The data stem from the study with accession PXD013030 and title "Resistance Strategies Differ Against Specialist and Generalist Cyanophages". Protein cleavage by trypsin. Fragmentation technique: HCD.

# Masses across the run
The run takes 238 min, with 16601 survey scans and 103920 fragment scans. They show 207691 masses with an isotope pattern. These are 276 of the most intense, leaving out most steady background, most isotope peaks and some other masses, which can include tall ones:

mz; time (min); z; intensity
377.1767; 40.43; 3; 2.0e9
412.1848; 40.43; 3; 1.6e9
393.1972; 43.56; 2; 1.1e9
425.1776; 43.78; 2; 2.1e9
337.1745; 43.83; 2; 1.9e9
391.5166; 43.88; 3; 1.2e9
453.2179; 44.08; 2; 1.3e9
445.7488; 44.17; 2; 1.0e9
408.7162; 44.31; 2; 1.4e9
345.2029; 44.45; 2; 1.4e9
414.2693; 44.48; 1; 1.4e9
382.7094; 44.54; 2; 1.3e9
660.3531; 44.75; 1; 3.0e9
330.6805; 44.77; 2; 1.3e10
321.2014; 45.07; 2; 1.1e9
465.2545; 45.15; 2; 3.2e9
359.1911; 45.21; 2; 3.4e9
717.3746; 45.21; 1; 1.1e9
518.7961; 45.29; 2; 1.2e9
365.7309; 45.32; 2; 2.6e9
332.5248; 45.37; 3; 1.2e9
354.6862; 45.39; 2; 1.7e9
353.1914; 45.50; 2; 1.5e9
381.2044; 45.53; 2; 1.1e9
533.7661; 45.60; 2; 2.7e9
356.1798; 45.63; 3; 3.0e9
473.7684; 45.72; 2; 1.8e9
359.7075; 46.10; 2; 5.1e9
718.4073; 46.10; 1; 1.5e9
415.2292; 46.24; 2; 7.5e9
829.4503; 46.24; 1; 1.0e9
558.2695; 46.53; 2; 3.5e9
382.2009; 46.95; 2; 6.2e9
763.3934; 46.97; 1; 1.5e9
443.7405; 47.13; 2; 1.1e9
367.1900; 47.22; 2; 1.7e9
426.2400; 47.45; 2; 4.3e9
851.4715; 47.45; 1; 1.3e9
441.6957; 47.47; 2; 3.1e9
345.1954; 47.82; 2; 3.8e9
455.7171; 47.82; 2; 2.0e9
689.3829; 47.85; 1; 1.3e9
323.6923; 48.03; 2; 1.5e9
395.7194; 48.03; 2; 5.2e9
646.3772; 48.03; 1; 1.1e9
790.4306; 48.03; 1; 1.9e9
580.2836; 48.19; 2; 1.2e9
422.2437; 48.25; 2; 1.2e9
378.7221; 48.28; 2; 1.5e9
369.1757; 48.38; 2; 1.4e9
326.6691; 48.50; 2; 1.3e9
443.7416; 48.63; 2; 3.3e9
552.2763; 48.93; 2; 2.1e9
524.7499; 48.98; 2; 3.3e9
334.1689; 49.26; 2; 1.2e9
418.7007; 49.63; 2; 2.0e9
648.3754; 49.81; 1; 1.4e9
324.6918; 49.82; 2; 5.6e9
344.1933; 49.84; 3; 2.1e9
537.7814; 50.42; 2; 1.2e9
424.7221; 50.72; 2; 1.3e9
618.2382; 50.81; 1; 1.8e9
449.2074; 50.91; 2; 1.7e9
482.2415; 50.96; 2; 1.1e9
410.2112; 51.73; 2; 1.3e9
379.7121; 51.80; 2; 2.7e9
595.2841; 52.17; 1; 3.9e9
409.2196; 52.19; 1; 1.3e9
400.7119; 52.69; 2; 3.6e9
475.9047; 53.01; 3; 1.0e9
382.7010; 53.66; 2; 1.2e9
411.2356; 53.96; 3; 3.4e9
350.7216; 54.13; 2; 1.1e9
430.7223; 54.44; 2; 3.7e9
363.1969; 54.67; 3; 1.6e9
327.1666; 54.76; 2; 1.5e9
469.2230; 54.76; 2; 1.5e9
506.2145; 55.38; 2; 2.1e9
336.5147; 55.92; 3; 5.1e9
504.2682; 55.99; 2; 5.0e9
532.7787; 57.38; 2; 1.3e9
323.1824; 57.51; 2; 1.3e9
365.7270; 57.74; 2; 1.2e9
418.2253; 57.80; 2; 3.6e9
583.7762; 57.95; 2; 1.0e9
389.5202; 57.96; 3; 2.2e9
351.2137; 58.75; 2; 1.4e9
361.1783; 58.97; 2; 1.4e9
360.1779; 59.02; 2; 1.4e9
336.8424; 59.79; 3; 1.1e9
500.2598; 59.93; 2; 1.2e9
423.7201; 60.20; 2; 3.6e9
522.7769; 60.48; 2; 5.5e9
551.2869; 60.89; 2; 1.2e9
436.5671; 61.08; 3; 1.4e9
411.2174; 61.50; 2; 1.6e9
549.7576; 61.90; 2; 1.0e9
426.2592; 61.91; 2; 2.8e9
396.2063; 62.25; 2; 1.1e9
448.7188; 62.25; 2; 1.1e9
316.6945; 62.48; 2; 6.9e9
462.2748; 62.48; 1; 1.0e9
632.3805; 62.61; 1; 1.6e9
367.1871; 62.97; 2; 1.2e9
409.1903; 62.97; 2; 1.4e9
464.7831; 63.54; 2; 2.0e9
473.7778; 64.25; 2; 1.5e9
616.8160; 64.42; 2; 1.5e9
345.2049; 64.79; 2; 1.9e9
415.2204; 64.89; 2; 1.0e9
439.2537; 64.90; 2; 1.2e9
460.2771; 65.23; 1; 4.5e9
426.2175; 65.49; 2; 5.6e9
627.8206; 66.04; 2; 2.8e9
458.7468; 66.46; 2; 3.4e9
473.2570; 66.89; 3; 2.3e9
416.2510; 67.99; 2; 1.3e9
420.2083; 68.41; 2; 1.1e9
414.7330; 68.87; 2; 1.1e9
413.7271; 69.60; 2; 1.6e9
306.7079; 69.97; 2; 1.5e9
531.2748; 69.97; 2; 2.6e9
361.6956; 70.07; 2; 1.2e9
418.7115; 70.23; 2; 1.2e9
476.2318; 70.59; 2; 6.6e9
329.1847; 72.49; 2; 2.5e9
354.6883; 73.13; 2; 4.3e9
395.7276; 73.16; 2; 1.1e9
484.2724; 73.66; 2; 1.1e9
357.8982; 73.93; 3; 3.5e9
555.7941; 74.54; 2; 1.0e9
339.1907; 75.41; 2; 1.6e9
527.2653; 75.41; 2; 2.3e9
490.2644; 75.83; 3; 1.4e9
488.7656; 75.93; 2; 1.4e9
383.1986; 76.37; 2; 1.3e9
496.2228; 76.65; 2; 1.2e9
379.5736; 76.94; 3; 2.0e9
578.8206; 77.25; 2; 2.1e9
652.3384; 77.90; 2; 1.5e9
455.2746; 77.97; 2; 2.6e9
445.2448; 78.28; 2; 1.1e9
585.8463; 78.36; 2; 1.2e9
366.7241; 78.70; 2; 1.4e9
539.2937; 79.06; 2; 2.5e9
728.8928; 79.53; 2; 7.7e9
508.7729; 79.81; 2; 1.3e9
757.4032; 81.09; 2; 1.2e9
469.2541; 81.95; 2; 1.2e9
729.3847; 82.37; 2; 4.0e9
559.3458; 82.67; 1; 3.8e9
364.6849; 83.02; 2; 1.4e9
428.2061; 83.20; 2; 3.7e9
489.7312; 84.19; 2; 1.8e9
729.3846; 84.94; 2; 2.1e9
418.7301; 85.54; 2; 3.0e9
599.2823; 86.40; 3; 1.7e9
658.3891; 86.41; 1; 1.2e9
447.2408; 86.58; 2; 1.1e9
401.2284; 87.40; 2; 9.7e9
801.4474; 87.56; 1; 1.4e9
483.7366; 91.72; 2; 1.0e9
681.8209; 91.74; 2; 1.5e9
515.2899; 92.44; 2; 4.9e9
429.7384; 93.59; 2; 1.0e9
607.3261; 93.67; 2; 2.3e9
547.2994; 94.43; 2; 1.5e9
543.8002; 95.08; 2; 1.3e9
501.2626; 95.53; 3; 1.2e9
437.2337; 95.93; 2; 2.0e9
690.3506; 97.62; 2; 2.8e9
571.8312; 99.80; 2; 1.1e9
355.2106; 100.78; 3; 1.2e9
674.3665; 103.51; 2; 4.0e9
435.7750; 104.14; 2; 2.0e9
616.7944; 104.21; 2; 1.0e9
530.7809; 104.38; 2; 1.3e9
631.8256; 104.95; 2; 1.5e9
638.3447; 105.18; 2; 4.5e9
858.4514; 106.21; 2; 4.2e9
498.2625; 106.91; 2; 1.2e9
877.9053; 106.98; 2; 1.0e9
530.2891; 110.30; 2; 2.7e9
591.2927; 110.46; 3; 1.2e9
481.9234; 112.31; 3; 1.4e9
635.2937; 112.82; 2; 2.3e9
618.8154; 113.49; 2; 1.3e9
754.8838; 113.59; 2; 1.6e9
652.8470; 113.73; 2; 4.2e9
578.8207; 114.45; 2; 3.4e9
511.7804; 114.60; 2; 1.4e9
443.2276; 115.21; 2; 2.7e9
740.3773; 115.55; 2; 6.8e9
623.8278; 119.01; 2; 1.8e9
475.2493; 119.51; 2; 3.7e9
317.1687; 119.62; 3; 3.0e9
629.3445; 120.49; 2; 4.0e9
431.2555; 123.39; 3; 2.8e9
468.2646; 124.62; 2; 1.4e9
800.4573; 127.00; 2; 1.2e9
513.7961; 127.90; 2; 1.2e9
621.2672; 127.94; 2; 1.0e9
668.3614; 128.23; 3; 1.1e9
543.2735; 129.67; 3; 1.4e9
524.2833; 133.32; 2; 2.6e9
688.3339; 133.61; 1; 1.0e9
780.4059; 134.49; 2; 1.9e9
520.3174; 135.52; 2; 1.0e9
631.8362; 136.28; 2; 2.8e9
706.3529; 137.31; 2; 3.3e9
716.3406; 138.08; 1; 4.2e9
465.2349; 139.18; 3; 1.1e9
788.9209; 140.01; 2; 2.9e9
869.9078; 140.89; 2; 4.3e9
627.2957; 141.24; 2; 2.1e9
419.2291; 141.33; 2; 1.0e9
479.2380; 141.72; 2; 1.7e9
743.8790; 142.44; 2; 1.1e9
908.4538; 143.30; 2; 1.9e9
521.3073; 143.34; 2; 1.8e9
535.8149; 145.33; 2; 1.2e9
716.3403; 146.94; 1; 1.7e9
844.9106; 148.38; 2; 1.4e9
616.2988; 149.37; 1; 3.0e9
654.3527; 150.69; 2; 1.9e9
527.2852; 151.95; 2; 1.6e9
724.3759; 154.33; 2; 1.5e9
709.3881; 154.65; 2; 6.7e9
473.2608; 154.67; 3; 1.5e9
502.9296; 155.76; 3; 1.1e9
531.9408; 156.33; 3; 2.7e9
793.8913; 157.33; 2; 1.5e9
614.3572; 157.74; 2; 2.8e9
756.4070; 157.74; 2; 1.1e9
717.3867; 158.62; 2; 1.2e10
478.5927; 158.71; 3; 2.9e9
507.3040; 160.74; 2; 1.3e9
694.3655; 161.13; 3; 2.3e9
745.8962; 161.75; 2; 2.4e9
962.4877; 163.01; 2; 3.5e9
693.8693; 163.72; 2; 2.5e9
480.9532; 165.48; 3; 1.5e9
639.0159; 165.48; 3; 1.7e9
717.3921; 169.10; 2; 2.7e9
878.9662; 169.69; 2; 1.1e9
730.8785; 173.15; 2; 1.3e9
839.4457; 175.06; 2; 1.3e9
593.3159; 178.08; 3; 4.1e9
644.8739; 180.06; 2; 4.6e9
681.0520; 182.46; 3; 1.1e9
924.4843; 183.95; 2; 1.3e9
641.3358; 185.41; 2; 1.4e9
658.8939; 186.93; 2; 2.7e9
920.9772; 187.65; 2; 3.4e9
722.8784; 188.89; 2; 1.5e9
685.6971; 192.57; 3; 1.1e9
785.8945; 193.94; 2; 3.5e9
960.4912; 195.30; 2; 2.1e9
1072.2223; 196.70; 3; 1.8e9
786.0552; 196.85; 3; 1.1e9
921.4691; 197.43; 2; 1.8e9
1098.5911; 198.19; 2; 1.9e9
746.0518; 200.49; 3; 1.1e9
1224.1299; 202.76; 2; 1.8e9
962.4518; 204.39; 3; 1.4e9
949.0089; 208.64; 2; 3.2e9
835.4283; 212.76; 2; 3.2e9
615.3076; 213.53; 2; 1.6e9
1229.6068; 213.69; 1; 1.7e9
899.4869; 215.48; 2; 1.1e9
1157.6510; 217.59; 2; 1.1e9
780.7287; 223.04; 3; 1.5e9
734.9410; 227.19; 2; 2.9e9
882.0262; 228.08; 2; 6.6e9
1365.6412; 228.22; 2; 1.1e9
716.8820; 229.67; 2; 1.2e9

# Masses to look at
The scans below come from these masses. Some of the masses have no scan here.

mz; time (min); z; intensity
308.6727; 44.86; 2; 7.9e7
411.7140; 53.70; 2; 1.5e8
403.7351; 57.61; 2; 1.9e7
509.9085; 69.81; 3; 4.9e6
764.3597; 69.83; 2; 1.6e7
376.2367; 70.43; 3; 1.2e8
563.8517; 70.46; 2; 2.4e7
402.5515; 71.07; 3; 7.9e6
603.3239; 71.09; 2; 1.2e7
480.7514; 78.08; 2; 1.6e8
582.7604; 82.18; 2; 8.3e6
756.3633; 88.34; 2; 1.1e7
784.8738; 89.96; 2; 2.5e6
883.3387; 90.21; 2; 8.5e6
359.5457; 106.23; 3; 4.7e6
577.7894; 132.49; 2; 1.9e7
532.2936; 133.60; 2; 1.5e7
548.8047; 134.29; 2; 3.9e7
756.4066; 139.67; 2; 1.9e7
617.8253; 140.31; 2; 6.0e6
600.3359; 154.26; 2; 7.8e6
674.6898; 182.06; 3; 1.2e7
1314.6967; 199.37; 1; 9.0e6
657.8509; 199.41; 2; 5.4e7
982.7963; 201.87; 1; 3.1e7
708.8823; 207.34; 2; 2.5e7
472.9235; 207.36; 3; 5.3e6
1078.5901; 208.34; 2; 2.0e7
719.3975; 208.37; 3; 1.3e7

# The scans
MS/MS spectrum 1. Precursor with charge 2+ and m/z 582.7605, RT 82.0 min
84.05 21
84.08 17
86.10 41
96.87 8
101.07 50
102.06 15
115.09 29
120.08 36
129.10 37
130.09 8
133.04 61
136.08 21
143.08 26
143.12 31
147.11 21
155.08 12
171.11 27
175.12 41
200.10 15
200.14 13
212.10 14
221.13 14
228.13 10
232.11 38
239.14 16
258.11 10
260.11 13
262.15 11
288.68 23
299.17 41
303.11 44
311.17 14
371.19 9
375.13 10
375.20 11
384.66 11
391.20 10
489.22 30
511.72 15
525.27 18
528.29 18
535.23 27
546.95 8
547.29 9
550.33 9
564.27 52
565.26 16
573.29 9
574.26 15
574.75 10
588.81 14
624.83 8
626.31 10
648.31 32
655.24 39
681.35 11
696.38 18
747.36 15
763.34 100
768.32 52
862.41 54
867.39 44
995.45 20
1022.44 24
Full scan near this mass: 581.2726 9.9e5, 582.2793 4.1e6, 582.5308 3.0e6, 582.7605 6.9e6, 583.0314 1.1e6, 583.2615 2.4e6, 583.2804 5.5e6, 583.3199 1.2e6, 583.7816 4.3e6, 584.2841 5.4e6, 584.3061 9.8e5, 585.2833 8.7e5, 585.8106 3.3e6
Likeliest peptide: AAC[Carbamidomethyl]VDLC[Carbamidomethyl]AER
Assignment confidence: very strong, 99%
Assignments:
Imm-E-18	84.05
Imm-L/I	86.10
Imm-E	102.06
a(2)	115.09
Imm-C(cam)	133.04
b(2)	143.08
y(1)	175.12
b(3)	303.11
internal-C[Carbamidomethyl]VD	375.13
y(3)	375.20
y(8)(2+)	511.72
y(4)	535.23
y(5)	648.31
y(6)	763.34
y(7)	862.41
y(8)	1022.44

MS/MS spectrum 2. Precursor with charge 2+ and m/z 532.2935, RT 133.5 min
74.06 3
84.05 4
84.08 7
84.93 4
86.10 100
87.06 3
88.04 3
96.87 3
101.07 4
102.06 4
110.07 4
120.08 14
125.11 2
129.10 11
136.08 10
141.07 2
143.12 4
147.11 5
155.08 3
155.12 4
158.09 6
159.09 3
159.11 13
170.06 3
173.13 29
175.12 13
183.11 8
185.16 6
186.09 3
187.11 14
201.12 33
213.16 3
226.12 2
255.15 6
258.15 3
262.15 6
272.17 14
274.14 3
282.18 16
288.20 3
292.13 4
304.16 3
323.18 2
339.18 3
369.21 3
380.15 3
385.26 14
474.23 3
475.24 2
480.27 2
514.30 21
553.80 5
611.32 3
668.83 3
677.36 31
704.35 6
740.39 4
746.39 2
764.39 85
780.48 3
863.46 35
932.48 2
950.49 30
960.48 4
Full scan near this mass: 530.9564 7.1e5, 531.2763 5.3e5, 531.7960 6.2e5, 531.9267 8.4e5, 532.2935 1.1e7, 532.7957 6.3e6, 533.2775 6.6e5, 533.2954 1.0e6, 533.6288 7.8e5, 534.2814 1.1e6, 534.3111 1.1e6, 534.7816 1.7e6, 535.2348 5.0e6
Likeliest peptide: LSVSYELPR
Assignment confidence: very strong, 99%
Assignments:
Imm-E-18	84.05
Imm-L/I	86.10
Imm-E	102.06
Imm-Y	136.08
y(1)-17	158.09
internal-SV-28	159.11
a(2)	173.13
y(1)	175.12
b(2)-18	183.11
internal-SV	187.11
b(2)	201.12
y(2)-17	255.15
y(2)	272.17
internal-SVS	274.14
b(3)-18	282.18
y(5)(2+)	339.18
b(4)-18	369.21
internal-SYE	380.15
y(3)	385.26
y(4)	514.30
y(5)	677.36
y(6)-18	746.39
y(6)	764.39
y(7)	863.46
y(8)-18	932.48
y(8)	950.49

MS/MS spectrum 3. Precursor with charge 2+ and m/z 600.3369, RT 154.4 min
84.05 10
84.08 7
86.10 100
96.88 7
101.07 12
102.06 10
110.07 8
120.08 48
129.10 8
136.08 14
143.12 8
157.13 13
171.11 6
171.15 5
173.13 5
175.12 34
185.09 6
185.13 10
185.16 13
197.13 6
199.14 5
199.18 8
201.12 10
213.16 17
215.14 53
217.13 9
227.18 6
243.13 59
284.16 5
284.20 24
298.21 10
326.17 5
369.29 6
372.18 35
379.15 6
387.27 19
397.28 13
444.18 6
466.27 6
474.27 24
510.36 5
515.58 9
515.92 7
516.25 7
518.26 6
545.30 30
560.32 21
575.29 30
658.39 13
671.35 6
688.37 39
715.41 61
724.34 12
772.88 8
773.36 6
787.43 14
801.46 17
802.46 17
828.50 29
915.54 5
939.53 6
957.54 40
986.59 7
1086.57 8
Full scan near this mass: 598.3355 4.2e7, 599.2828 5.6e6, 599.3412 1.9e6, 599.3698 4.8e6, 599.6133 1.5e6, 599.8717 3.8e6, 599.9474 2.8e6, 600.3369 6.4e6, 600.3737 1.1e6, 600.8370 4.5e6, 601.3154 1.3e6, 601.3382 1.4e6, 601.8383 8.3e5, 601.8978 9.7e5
Likeliest peptide: LEELGLAGLER
Assignment confidence: very strong, 99%
Assignments:
Imm-E-18	84.05
Imm-L/I	86.10
Imm-E	102.06
internal-LG-28	143.12
internal-LA-28	157.13
internal-LG	171.11
y(1)	175.12
internal-LA	185.13
a(2)	215.14
b(2)	243.13
internal-LGL	284.20
b(3)	372.18
y(4)	474.27
y(5)	545.30
y(6)	658.39
y(7)	715.41
y(8)	828.50
y(9)-18	939.53
y(9)	957.54
y(10)	1086.57

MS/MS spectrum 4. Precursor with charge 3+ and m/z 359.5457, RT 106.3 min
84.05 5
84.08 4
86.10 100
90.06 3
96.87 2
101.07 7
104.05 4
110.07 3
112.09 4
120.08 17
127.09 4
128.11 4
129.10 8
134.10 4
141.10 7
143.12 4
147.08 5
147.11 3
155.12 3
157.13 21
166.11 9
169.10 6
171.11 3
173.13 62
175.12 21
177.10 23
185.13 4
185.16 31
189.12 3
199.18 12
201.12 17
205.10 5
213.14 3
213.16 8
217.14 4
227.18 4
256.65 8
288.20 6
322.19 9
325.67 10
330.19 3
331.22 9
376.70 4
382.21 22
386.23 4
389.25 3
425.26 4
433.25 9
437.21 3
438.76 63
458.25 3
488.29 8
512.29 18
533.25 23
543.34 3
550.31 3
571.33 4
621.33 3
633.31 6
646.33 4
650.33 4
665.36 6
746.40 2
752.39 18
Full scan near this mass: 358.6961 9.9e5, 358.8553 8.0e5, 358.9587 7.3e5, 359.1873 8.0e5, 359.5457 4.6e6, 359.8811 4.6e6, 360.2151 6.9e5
Likeliest peptide: TVIIGFDRR
Assignment confidence: very strong, 99%
Assignments:
Imm-L/I	86.10
Imm-R-17	112.09
Imm-F	120.08
internal-IG-28	143.12
y(2)(2+)	166.11
internal-IG	171.11
a(2)	173.13
y(1)	175.12
internal-GF-28	177.10
internal-VI-28	185.16
internal-II-28	199.18
b(2)	201.12
internal-GF	205.10
internal-VI	213.16
internal-II	227.18
y(5)(2+)	325.67
y(2)	331.22
y(6)(2+)	382.21
y(7)(2+)	438.76
y(8)(2+)	488.29
y(5)-17	633.31
y(5)	650.33

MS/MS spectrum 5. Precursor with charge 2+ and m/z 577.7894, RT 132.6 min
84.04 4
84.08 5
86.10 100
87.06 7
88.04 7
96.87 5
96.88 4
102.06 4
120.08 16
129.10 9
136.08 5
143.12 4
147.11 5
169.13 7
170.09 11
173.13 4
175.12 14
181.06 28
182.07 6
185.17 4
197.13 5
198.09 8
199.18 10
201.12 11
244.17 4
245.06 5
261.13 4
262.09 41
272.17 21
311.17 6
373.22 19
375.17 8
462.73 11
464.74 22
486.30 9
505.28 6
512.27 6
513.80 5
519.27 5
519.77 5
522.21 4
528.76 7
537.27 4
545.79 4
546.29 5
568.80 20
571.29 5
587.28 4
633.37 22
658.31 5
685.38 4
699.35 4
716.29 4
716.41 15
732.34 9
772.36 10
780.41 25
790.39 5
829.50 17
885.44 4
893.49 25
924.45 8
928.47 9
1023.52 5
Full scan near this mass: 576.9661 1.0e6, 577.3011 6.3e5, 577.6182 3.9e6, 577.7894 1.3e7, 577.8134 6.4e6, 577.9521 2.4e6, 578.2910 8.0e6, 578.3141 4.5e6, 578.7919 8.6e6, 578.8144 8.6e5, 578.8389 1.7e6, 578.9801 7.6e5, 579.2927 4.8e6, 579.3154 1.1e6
Likeliest peptide: NM[Oxidation]IM[Oxidation]FLTPR
Assignment confidence: very strong, 99%
Assignments:
Imm-L/I	86.10
a(1)	87.06
Imm-F	120.08
y(1)	175.12
b(2)-64	198.09
b(2)-17	245.06
internal-M[Oxidation]I	261.13
b(2)	262.09
y(2)	272.17
b(3)-64	311.17
y(3)	373.22
b(3)	375.17
y(4)	486.30
b(4)	522.21
p-64(2+)	545.79
p-64(2+) 13C	546.29
y(5)	633.37
y(6)-64	716.41
y(6)	780.41
y(7)-64	829.50
y(7)	893.49

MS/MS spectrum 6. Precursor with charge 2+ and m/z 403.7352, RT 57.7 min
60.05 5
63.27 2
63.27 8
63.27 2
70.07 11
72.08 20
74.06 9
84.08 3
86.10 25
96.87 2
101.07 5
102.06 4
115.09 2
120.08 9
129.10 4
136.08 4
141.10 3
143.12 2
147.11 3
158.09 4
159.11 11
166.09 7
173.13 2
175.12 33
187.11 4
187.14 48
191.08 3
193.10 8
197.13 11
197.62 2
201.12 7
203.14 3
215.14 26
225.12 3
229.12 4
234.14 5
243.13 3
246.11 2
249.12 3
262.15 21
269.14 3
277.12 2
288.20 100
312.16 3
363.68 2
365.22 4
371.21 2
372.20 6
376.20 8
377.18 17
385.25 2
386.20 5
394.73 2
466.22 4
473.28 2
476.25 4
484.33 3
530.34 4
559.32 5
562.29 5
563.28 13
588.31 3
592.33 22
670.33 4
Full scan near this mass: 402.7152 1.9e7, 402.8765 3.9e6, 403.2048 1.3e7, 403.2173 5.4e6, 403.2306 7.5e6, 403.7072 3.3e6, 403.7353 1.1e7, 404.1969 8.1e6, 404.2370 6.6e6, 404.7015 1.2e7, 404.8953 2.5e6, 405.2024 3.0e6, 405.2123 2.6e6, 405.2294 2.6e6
Likeliest peptide: no peptide assigned

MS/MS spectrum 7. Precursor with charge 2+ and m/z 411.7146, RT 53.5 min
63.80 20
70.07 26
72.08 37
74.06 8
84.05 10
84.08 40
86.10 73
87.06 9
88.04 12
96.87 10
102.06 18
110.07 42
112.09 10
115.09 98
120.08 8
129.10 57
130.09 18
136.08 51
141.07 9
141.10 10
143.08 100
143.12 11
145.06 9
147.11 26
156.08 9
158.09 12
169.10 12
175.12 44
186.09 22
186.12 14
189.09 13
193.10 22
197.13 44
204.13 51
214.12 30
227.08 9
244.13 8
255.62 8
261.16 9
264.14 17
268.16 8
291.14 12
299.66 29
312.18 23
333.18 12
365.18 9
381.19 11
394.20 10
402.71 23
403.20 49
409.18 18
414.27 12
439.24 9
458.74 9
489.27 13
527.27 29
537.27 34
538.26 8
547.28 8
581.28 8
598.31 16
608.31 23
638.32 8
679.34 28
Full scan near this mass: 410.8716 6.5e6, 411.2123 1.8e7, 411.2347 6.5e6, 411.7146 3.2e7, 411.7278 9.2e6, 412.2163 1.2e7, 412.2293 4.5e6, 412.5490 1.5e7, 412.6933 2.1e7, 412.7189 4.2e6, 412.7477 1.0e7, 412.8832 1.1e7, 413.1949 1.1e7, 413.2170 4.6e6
Likeliest peptide: [Gln->pyro-Glu]-QLANTHR
Assignment confidence: strong, 95%
Assignments:
Imm-T	74.06
a(1)	84.05
Imm-L/I	86.10
Imm-N	87.06
Imm-H	110.07
Imm-R-17	112.09
y(1)-17	158.09
y(1)	175.12
a(2)	197.13
y(4)-17(2+)	255.62
y(4)(2+)	264.14
a(3)	268.16
y(5)-17(2+)	291.14
y(5)(2+)	299.66
y(2)	312.18
p-18(2+)	402.71
p-17(2+)	403.20
y(4)	527.27
y(5)-17	581.28
y(5)	598.31

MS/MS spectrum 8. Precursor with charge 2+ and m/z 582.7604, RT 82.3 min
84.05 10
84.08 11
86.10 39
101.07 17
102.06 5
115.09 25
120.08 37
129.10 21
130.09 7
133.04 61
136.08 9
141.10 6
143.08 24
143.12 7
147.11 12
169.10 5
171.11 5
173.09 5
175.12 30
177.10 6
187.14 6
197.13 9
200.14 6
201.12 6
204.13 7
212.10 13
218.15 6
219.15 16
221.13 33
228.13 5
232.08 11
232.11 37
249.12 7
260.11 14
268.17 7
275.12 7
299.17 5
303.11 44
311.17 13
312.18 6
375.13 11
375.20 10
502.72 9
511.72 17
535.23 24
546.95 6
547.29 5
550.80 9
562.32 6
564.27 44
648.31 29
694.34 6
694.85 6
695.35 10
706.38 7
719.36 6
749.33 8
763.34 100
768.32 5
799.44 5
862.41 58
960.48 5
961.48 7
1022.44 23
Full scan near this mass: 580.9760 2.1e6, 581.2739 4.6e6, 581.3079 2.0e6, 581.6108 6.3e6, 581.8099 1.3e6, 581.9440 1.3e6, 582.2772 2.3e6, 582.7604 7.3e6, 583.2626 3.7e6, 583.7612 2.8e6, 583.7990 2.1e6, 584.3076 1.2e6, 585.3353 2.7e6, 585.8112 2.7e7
Same precursor as scan 1 and at about the same time. The peaks in common include that scan's y(1), y(3), y(4), y(5), y(6), y(7), y(8) and y(8)(2+).
Likeliest peptide: AAC[Carbamidomethyl]VDLC[Carbamidomethyl]AER
Assignment confidence: very strong, 99%
Assignments:
Imm-E-18	84.05
Imm-L/I	86.10
Imm-E	102.06
a(2)	115.09
Imm-C(cam)	133.04
b(2)	143.08
y(1)	175.12
internal-AC[Carbamidomethyl]	232.08
internal-C[Carbamidomethyl]V-28	232.11
internal-C[Carbamidomethyl]V	260.11
a(3)	275.12
b(3)	303.11
internal-C[Carbamidomethyl]VD	375.13
y(3)	375.20
y(8)-18(2+)	502.72
y(8)(2+)	511.72
y(4)	535.23
y(5)	648.31
y(6)	763.34
y(7)	862.41
y(8)	1022.44

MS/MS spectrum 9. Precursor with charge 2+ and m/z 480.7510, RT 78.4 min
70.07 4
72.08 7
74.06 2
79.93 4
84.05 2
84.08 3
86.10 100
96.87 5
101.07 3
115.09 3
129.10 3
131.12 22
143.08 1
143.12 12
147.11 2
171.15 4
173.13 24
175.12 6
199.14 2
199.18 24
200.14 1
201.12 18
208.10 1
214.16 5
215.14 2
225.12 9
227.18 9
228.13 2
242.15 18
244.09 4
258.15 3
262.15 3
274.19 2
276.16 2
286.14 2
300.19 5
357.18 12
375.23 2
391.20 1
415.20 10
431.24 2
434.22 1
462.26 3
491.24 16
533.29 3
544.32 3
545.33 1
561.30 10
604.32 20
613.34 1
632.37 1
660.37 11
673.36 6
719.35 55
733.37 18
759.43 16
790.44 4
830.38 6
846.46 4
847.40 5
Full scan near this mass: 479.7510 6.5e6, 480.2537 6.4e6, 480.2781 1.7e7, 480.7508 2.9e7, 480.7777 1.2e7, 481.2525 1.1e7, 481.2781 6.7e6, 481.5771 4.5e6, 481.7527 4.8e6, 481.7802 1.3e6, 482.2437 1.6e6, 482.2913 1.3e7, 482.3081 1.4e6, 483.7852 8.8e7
Likeliest peptide: LQDIGC[Carbamidomethyl]VR
Assignment confidence: very strong, 99%
Assignments:
Imm-V	72.08
Imm-Q-17	84.05
Imm-L/I	86.10
Imm-Q	101.07
y(1)	175.12
a(2)	214.16
b(2)-17	225.12
b(2)	242.15
internal-QD	244.09
y(2)	274.19
internal-DIG	286.14
b(3)	357.18
y(7)-18(2+)	415.20
y(3)	434.22
y(4)	491.24
y(5)	604.32
y(6)	719.35
y(7)-17	830.38
y(7)	847.40
Likely co-fragmented peptide: LLEAASVEK, charge 2, m/z 480.27; its peaks: y(1) 147.11, b(2) 227.18, y(2) 276.16, y(3) 375.23, y(4) 462.26, y(5) 533.29, y(7) 733.37, y(8) 846.46

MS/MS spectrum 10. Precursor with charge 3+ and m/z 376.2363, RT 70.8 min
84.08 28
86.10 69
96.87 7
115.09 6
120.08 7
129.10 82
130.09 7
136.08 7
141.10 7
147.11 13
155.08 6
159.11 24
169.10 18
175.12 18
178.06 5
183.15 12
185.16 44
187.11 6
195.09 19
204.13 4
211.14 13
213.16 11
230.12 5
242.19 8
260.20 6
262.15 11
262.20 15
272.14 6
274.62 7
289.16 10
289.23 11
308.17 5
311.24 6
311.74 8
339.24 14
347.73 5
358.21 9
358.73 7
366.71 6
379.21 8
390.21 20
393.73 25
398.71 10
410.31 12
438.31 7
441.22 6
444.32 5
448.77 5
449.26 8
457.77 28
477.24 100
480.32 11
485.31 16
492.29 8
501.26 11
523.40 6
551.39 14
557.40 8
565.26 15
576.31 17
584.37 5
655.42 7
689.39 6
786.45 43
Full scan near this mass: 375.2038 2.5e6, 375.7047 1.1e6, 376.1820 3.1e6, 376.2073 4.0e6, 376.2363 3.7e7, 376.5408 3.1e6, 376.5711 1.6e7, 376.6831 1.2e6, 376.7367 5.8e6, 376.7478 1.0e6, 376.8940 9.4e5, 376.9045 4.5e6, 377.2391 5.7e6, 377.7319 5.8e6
Likeliest peptide: VIKPLVSTNR
Assignment confidence: very strong, 99%
Assignments:
Imm-K-17	84.08
Imm-L/I	86.10
internal-VS-28	159.11
internal-VS-18	169.10
y(1)	175.12
a(2)	185.16
internal-VS	187.11
b(4)-17(2+)	211.14
b(2)	213.16
y(4)-18(2+)	230.12
internal-IK	242.19
y(2)-17	272.14
y(2)	289.16
internal-IKP	339.24
y(3)	390.21
y(7)(2+)	393.73
a(4)	410.31
b(4)	438.31
y(8)-18(2+)	448.77
y(8)-17(2+)	449.26
y(8)(2+)	457.77
y(4)	477.24
a(5)	523.40
b(5)	551.39
y(5)	576.31
y(6)	689.39
y(7)	786.45

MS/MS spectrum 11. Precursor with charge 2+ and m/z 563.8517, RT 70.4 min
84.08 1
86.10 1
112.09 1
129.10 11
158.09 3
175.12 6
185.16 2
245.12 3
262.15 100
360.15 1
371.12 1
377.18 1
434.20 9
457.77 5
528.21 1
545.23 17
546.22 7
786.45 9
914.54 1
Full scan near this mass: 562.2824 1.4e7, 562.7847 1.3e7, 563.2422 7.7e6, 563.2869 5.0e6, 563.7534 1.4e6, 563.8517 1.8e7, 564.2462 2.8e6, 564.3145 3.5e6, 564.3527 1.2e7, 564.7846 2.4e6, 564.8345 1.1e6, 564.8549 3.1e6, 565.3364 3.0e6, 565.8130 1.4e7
The same neutral mass as scan 10, in a different charge state and at about the same time. The peaks in common include scan 10's y(1), y(7) and y(8)(2+).
Likeliest peptide: VIKPLVSTNR
Assignment confidence: strong, 90%
Assignments:
Imm-K-17	84.08
Imm-L/I	86.10
Imm-R-17	112.09
y(1)-17	158.09
y(1)	175.12
a(2)	185.16
y(8)(2+)	457.77
y(7)	786.45
y(8)	914.54

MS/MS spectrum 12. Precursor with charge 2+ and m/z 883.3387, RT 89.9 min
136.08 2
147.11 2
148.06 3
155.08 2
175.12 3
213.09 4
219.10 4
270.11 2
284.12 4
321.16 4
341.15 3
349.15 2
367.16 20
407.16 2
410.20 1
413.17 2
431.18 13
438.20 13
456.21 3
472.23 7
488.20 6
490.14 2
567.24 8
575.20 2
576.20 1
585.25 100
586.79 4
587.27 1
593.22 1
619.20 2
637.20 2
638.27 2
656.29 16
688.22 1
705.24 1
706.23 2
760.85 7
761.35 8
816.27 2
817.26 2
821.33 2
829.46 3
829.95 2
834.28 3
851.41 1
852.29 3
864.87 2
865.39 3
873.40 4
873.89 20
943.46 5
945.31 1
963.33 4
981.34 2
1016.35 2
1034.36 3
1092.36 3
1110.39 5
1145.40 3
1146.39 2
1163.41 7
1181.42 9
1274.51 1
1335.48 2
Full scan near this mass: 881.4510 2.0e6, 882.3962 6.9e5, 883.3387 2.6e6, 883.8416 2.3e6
Likeliest peptide: FSGDDDSQEEAPGPDAE
Assignment confidence: very strong, 99%
Assignments:
y(1)	148.06
internal-PG	155.08
internal-PD	213.09
y(2)	219.10
internal-GPD	270.11
internal-PDA	284.12
internal-GPDA	341.15
internal-PGPD	367.16
b(4)	407.16
y(4)-18	413.17
y(4)	431.18
internal-PGPDA	438.20
y(5)	488.20
y(6)-18	567.24
y(6)	585.25
b(6)-18	619.20
b(6)	637.20
y(7)-18	638.27
y(7)	656.29
b(7)-18	706.23
b(9)-18	963.33
b(9)	981.34
b(10)	1110.39
b(11)-18	1163.41
b(11)	1181.42
b(13)	1335.48

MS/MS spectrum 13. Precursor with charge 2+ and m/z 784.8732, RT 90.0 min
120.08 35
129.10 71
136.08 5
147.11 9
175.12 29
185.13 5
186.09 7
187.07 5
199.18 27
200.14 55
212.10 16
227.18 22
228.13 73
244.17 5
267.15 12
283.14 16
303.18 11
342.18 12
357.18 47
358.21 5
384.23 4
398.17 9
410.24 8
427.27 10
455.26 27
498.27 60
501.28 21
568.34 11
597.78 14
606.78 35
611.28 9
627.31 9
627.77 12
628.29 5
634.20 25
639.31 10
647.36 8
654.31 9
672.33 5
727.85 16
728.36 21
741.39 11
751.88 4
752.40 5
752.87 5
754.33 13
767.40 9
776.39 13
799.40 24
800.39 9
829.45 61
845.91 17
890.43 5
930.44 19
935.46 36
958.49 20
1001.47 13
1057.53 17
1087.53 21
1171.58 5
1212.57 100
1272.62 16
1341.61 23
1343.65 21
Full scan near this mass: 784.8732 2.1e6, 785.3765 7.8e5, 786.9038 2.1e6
Likeliest peptide: [Carbamidomethyl]-VAEPNAMATEPPER
Assignment confidence: moderate, 70%
Not ruled out: something unlisted (very weak, 30%)
Assignments:
a(1)	129.10
y(1)	175.12
internal-NA	186.09
a(2)	200.14
internal-PN	212.10
b(2)	228.13
internal-PNA	283.14
b(3)	357.18
y(4)	498.27
y(11)-18(2+)	597.78
y(11)(2+)	606.78
y(5)	627.31
b(6)	639.31
y(6)	728.36
y(7)	799.40
y(8)	930.44
y(9)	1001.47
y(11)	1212.57
y(12)	1341.61

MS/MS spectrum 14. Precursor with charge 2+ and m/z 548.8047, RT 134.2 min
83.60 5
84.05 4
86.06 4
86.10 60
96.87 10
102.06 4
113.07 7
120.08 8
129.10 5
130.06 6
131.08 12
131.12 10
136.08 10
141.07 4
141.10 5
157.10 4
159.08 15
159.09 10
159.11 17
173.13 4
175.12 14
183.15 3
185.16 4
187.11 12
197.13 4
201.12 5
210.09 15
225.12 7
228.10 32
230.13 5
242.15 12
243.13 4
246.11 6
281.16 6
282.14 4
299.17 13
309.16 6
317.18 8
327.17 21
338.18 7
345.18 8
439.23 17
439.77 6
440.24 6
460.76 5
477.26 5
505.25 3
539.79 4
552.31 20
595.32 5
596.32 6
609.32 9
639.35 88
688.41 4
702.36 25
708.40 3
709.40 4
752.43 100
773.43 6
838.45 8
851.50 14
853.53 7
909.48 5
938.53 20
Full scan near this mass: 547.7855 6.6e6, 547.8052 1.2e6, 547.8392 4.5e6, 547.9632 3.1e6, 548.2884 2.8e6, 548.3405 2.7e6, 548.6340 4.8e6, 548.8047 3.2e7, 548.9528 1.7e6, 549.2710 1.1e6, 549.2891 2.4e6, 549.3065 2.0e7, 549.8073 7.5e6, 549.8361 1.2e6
Likeliest peptide: GTSVLSLTYR
Assignment confidence: very strong, 99%
Assignments:
Imm-L/I	86.10
a(2)	131.08
Imm-Y	136.08
b(2)-18	141.07
b(2)	159.08
internal-SV-28	159.11
internal-LS-28	173.13
y(1)	175.12
internal-SV	187.11
internal-LS	201.12
b(3)-18	228.10
b(3)	246.11
a(4)	317.18
b(4)-18	327.17
y(2)	338.18
b(4)	345.18
y(3)	439.23
y(8)-18(2+)	460.76
y(4)	552.31
y(5)	639.35
y(6)	752.43
y(7)	851.50
y(8)	938.53

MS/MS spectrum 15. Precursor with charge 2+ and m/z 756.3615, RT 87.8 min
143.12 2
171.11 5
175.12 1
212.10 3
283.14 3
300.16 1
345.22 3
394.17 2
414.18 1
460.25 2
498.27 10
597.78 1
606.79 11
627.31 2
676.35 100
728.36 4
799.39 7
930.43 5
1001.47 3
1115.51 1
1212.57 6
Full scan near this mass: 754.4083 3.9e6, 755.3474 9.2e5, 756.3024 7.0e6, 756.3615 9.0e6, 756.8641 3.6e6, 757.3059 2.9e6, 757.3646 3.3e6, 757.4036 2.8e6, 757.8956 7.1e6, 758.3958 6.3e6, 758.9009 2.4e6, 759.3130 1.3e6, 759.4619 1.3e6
Likeliest peptide: VAEPNAMATEPPER
Assignment confidence: very strong, 99%
Assignments:
a(2)	143.12
b(2)	171.11
y(1)	175.12
internal-PNA	283.14
b(3)	300.16
internal-PNAM	414.18
y(4)	498.27
y(11)-18(2+)	597.78
y(11)(2+)	606.79
y(5)	627.31
y(6)	728.36
y(7)	799.39
y(8)	930.43
y(9)	1001.47
y(10)	1115.51
y(11)	1212.57

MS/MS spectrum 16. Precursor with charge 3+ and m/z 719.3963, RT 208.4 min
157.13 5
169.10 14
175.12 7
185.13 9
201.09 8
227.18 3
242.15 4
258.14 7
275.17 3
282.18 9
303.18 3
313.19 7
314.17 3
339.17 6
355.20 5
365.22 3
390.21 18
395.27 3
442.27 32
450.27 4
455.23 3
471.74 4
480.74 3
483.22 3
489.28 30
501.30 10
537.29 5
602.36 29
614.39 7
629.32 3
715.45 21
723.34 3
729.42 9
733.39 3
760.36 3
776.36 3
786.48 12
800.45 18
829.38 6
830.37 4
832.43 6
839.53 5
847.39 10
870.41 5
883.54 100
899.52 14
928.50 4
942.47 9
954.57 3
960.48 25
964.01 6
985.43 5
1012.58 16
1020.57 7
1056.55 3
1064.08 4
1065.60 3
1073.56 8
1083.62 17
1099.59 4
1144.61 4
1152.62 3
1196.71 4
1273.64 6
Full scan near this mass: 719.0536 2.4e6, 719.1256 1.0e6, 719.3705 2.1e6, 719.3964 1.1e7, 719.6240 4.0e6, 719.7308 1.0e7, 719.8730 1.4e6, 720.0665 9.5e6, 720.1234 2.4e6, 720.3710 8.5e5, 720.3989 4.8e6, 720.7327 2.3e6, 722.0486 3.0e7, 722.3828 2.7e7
Likeliest peptide: LAQFGQDSLLAEPALLVSQR
Assignment confidence: very strong, 99%
Assignments:
a(2)	157.13
internal-PA	169.10
y(1)	175.12
b(2)	185.13
internal-AE	201.09
internal-LL	227.18
internal-PAL	282.18
y(2)	303.18
b(3)	313.19
internal-LAE	314.17
y(3)	390.21
internal-PALL	395.27
y(8)(2+)	442.27
y(4)	489.28
y(5)	602.36
y(6)	715.45
b(7)	760.36
y(7)	786.48
b(8)-18	829.38
b(8)-17	830.37
b(8)	847.39
y(8)	883.54
b(9)-18	942.47
b(9)	960.48
y(9)	1012.58
b(10)-17	1056.55
y(10)-18	1065.60
b(10)	1073.56
y(10)	1083.62
b(11)	1144.61
y(11)	1196.71
b(12)	1273.64

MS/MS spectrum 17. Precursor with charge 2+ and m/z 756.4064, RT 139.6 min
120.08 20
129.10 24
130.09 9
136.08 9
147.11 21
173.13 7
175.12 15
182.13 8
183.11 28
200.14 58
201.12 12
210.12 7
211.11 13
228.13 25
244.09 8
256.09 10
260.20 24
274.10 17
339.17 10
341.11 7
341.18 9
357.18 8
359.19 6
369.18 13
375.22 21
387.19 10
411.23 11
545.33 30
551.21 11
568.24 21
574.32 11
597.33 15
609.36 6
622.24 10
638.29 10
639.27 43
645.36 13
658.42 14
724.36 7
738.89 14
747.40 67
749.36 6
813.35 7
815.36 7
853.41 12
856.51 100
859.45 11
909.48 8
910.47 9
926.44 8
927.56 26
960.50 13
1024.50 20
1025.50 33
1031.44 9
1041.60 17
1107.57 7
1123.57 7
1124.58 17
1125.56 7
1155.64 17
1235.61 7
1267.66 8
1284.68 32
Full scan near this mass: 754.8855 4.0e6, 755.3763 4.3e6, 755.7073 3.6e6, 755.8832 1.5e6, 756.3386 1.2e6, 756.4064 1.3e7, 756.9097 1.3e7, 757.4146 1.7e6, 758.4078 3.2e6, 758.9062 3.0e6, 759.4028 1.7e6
Likeliest peptide: QVENNAPTLGIDLK
Assignment confidence: very strong, 99%
Assignments:
y(1)-18	129.10
y(1)-17	130.09
y(1)	147.11
a(2)	200.14
b(2)-18	210.12
b(2)-17	211.11
b(2)	228.13
internal-EN	244.09
y(2)	260.20
b(3)-18	339.17
b(3)	357.18
y(3)	375.22
y(5)	545.33
b(5)-17	568.24
internal-PTLGID	597.33
b(6)-18	638.29
b(6)-17	639.27
y(6)	658.42
p-18(2+)	747.40
y(8)	856.51
y(9)	927.56
b(10)	1024.50
y(10)	1041.60
y(11)	1155.64
y(12)-17	1267.66
y(12)	1284.68

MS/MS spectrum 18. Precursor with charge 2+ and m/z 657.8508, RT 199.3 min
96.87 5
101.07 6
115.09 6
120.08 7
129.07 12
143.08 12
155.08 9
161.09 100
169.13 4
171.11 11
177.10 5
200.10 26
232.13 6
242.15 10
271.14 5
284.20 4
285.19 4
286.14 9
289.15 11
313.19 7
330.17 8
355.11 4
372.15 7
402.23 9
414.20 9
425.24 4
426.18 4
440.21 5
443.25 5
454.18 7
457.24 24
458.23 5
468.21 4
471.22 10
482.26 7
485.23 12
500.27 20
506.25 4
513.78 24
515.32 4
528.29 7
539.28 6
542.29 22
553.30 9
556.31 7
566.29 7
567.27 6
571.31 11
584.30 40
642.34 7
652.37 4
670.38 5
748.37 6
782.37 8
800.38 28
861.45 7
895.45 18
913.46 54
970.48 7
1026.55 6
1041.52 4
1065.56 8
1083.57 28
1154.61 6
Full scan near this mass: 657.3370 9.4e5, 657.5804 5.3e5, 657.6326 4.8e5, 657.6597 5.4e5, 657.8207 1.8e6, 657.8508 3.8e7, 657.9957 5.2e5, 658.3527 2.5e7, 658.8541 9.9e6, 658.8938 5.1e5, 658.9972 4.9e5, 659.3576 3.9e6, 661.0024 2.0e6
Likeliest peptide: LGDQAVSELLGAAA
Assignment confidence: very strong, 99%
Assignments:
Imm-Q	101.07
internal-GA	129.07
y(2)-18	143.08
y(2)	161.09
b(2)	171.11
internal-QA	200.10
y(3)	232.13
internal-LGA	242.15
y(4)-18	271.14
internal-LLG	284.20
b(3)	286.14
y(4)	289.15
internal-LGAA	313.19
internal-SEL	330.17
internal-GDQA	372.15
y(5)	402.23
b(4)	414.20
internal-SELL	443.25
b(5)-17	468.21
b(5)	485.23
y(6)	515.32
a(6)	556.31
b(6)-18	566.29
b(6)-17	567.27
b(6)	584.30
b(8)-18	782.37
b(8)	800.38
b(9)-18	895.45
b(9)	913.46
b(10)	1026.55
b(11)-18	1065.56
b(11)	1083.57
b(12)	1154.61

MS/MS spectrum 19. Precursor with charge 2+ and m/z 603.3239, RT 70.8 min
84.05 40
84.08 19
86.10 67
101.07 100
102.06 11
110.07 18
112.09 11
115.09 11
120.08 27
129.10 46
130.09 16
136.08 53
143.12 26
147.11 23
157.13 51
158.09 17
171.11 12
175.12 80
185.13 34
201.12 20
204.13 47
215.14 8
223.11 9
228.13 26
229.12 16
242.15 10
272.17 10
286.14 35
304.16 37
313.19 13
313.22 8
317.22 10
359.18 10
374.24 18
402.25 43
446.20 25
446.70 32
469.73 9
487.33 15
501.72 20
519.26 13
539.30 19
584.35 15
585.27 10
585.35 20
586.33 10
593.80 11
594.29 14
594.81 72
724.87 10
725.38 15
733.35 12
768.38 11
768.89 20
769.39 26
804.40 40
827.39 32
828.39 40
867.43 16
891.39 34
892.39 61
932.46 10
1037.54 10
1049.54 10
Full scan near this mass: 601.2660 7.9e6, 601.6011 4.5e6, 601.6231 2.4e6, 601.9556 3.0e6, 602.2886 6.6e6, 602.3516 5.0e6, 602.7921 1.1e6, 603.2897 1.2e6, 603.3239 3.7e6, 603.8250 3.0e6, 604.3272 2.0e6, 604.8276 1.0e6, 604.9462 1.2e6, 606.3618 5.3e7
Likeliest peptide: RAYQLGDQVR
Assignment confidence: very strong, 98%
Assignments:
Imm-Q-17	84.05
Imm-L/I	86.10
Imm-Q	101.07
Imm-R-17	112.09
Imm-Y	136.08
y(1)-17	158.09
y(1)	175.12
internal-LGD	286.14
y(3)	402.25
b(4)	519.26
p-17(2+)	594.81
b(7)	804.40
b(8)	932.46
y(9)	1049.54

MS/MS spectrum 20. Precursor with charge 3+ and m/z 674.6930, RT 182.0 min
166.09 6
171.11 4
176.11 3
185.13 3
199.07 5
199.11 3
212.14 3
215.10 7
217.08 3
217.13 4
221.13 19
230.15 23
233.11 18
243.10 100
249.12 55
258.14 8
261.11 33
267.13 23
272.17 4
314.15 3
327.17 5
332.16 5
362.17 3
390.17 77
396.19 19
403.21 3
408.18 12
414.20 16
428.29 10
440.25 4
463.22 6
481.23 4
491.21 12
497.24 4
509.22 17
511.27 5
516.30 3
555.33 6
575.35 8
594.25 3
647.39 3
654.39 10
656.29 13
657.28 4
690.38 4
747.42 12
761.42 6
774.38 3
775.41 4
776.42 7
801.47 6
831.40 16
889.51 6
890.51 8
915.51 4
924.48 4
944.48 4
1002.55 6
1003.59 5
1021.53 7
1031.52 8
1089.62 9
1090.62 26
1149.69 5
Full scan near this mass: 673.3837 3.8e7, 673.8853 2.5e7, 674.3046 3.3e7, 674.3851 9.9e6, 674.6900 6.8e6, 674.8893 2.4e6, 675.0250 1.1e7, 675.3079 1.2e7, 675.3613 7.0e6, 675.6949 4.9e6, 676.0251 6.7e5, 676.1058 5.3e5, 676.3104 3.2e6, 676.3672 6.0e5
Likeliest peptide: ITHGPLQPFSIGEEIMPR
Assignment confidence: strong, 90%
Assignments:
y(2)	272.17
y(3)	403.21
y(4)	516.30
b(7)	747.42
y(6)	774.38
y(7)	831.40
b(17)(2+)	924.48
y(8)	944.48
y(9)	1031.52

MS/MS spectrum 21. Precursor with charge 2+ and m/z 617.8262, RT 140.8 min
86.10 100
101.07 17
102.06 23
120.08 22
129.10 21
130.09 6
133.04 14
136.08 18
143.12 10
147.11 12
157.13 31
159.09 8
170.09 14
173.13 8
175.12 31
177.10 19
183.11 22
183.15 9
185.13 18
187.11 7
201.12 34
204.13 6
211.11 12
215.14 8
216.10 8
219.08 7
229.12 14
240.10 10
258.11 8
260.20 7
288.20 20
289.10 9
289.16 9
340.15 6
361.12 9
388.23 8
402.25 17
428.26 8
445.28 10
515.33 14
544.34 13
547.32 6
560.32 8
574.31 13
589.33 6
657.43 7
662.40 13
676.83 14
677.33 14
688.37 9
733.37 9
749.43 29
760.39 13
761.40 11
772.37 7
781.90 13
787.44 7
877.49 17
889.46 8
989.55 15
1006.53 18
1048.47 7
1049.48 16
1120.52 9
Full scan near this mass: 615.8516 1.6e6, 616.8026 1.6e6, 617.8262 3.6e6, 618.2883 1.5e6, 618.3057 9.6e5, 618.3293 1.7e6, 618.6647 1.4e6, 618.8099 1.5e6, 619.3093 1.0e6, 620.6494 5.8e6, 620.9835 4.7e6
Likeliest peptide: EVEQSFINLR
Assignment confidence: very strong, 99%
Assignments:
Imm-L/I	86.10
Imm-Q	101.07
a(1)	102.06
Imm-F	120.08
y(1)	175.12
a(2)	201.12
b(2)-18	211.11
internal-QS	216.10
b(2)	229.12
internal-EQ-18	240.10
internal-EQ	258.11
y(2)	288.20
b(3)-18	340.15
y(3)	402.25
y(4)	515.33
y(5)	662.40
y(6)	749.43
y(7)	877.49
y(8)	1006.53

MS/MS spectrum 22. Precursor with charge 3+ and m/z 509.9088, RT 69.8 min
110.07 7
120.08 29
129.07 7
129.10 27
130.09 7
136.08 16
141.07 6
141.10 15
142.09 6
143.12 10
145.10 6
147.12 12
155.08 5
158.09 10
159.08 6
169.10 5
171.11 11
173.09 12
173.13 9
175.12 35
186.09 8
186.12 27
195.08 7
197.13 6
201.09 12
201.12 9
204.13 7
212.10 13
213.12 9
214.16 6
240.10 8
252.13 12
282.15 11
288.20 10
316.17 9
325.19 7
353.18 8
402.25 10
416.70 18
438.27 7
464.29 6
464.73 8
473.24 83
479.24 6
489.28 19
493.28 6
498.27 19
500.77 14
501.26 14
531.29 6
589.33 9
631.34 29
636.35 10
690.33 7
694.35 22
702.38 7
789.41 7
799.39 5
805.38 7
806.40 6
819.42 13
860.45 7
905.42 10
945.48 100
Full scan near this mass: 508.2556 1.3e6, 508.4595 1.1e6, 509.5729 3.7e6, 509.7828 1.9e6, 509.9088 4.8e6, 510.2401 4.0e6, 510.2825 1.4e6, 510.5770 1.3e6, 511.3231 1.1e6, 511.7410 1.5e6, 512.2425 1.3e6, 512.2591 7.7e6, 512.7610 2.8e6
Compared with scan 15, the neutral mass is about 16.00 Da heavier. Shared peaks include that scan's b(2), y(1), y(4) and y(7).
Likeliest peptide: VAEPNAM[Oxidation]ATEPPER
Assignment confidence: strong, 90%
Assignments:
a(2)	143.12
y(1)-17	158.09
b(2)	171.11
y(1)	175.12
b(3)-18	282.15
y(4)	498.27
y(7)	799.39

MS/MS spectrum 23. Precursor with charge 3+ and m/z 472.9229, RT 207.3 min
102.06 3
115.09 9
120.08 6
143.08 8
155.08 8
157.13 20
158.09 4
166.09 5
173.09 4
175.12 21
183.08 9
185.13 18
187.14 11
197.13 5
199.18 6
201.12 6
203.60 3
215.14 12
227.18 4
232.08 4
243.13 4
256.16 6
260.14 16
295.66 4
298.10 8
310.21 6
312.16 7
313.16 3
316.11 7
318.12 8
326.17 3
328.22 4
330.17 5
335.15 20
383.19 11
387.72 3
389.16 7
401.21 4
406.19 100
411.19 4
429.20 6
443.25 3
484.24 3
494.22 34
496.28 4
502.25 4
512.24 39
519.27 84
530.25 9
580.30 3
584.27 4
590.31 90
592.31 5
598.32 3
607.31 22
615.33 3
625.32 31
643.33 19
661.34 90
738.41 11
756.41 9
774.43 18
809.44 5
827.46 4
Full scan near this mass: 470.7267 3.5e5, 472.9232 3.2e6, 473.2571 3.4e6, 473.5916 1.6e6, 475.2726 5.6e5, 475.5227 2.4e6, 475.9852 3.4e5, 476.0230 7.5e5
Likeliest peptide: EADLTLLAALAC[Carbamidomethyl]R
Assignment confidence: very strong, 99%
Assignments:
a(1)	102.06
internal-AA-28	115.09
internal-AA	143.08
internal-LA-28	157.13
y(1)-17	158.09
a(2)	173.09
y(1)	175.12
b(2)-18	183.08
internal-LA	185.13
internal-LT-28	187.14
internal-LT-18	197.13
internal-LL-28	199.18
y(3)(2+)	203.60
internal-LT	215.14
internal-LL	227.18
internal-AC[Carbamidomethyl]	232.08
internal-LAA	256.16
y(4)(2+)	260.14
y(5)(2+)	295.66
b(3)-18	298.10
internal-LTL-18	310.21
internal-DLT-18	312.16
b(3)	316.11
y(2)-17	318.12
internal-LTL	328.22
internal-DLT	330.17
y(2)	335.15
y(7)(2+)	387.72
y(3)-17	389.16
a(4)	401.21
y(3)	406.19
b(4)-18	411.19
b(4)	429.20
internal-DLTL	443.25
y(4)-17	502.25
b(5)-18	512.24
y(4)	519.27
b(5)	530.25
y(5)	590.31
a(6)	615.33
b(6)-18	625.32
b(6)	643.33
y(6)	661.34
b(7)-18	738.41
b(7)	756.41
y(7)	774.43
b(8)-18	809.44
b(8)	827.46

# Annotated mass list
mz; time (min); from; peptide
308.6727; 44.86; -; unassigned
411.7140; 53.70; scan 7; [Gln->pyro-Glu]-QLANTHR
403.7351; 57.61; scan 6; unassigned
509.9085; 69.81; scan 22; VAEPNAM[Oxidation]ATEPPER
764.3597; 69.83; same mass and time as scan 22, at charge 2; VAEPNAM[Oxidation]ATEPPER
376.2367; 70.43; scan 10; VIKPLVSTNR
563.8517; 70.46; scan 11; VIKPLVSTNR
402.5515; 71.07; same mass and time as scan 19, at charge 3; RAYQLGDQVR
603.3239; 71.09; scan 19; RAYQLGDQVR
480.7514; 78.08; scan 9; LQDIGC[Carbamidomethyl]VR
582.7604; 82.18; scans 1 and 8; AAC[Carbamidomethyl]VDLC[Carbamidomethyl]AER
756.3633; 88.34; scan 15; VAEPNAMATEPPER
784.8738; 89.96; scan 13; [Carbamidomethyl]-VAEPNAMATEPPER (uncertain)
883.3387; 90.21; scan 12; FSGDDDSQEEAPGPDAE
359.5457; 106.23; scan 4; TVIIGFDRR
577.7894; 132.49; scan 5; NM[Oxidation]IM[Oxidation]FLTPR
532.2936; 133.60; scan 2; LSVSYELPR
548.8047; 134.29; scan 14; GTSVLSLTYR
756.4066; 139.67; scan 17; QVENNAPTLGIDLK
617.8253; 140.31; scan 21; EVEQSFINLR
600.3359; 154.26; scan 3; LEELGLAGLER
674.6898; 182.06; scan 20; ITHGPLQPFSIGEEIMPR
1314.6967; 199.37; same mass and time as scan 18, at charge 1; LGDQAVSELLGAAA
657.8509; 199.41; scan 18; LGDQAVSELLGAAA
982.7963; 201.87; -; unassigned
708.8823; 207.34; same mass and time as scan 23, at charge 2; EADLTLLAALAC[Carbamidomethyl]R
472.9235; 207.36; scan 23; EADLTLLAALAC[Carbamidomethyl]R
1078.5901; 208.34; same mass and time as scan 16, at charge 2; LAQFGQDSLLAEPALLVSQR
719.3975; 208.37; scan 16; LAQFGQDSLLAEPALLVSQR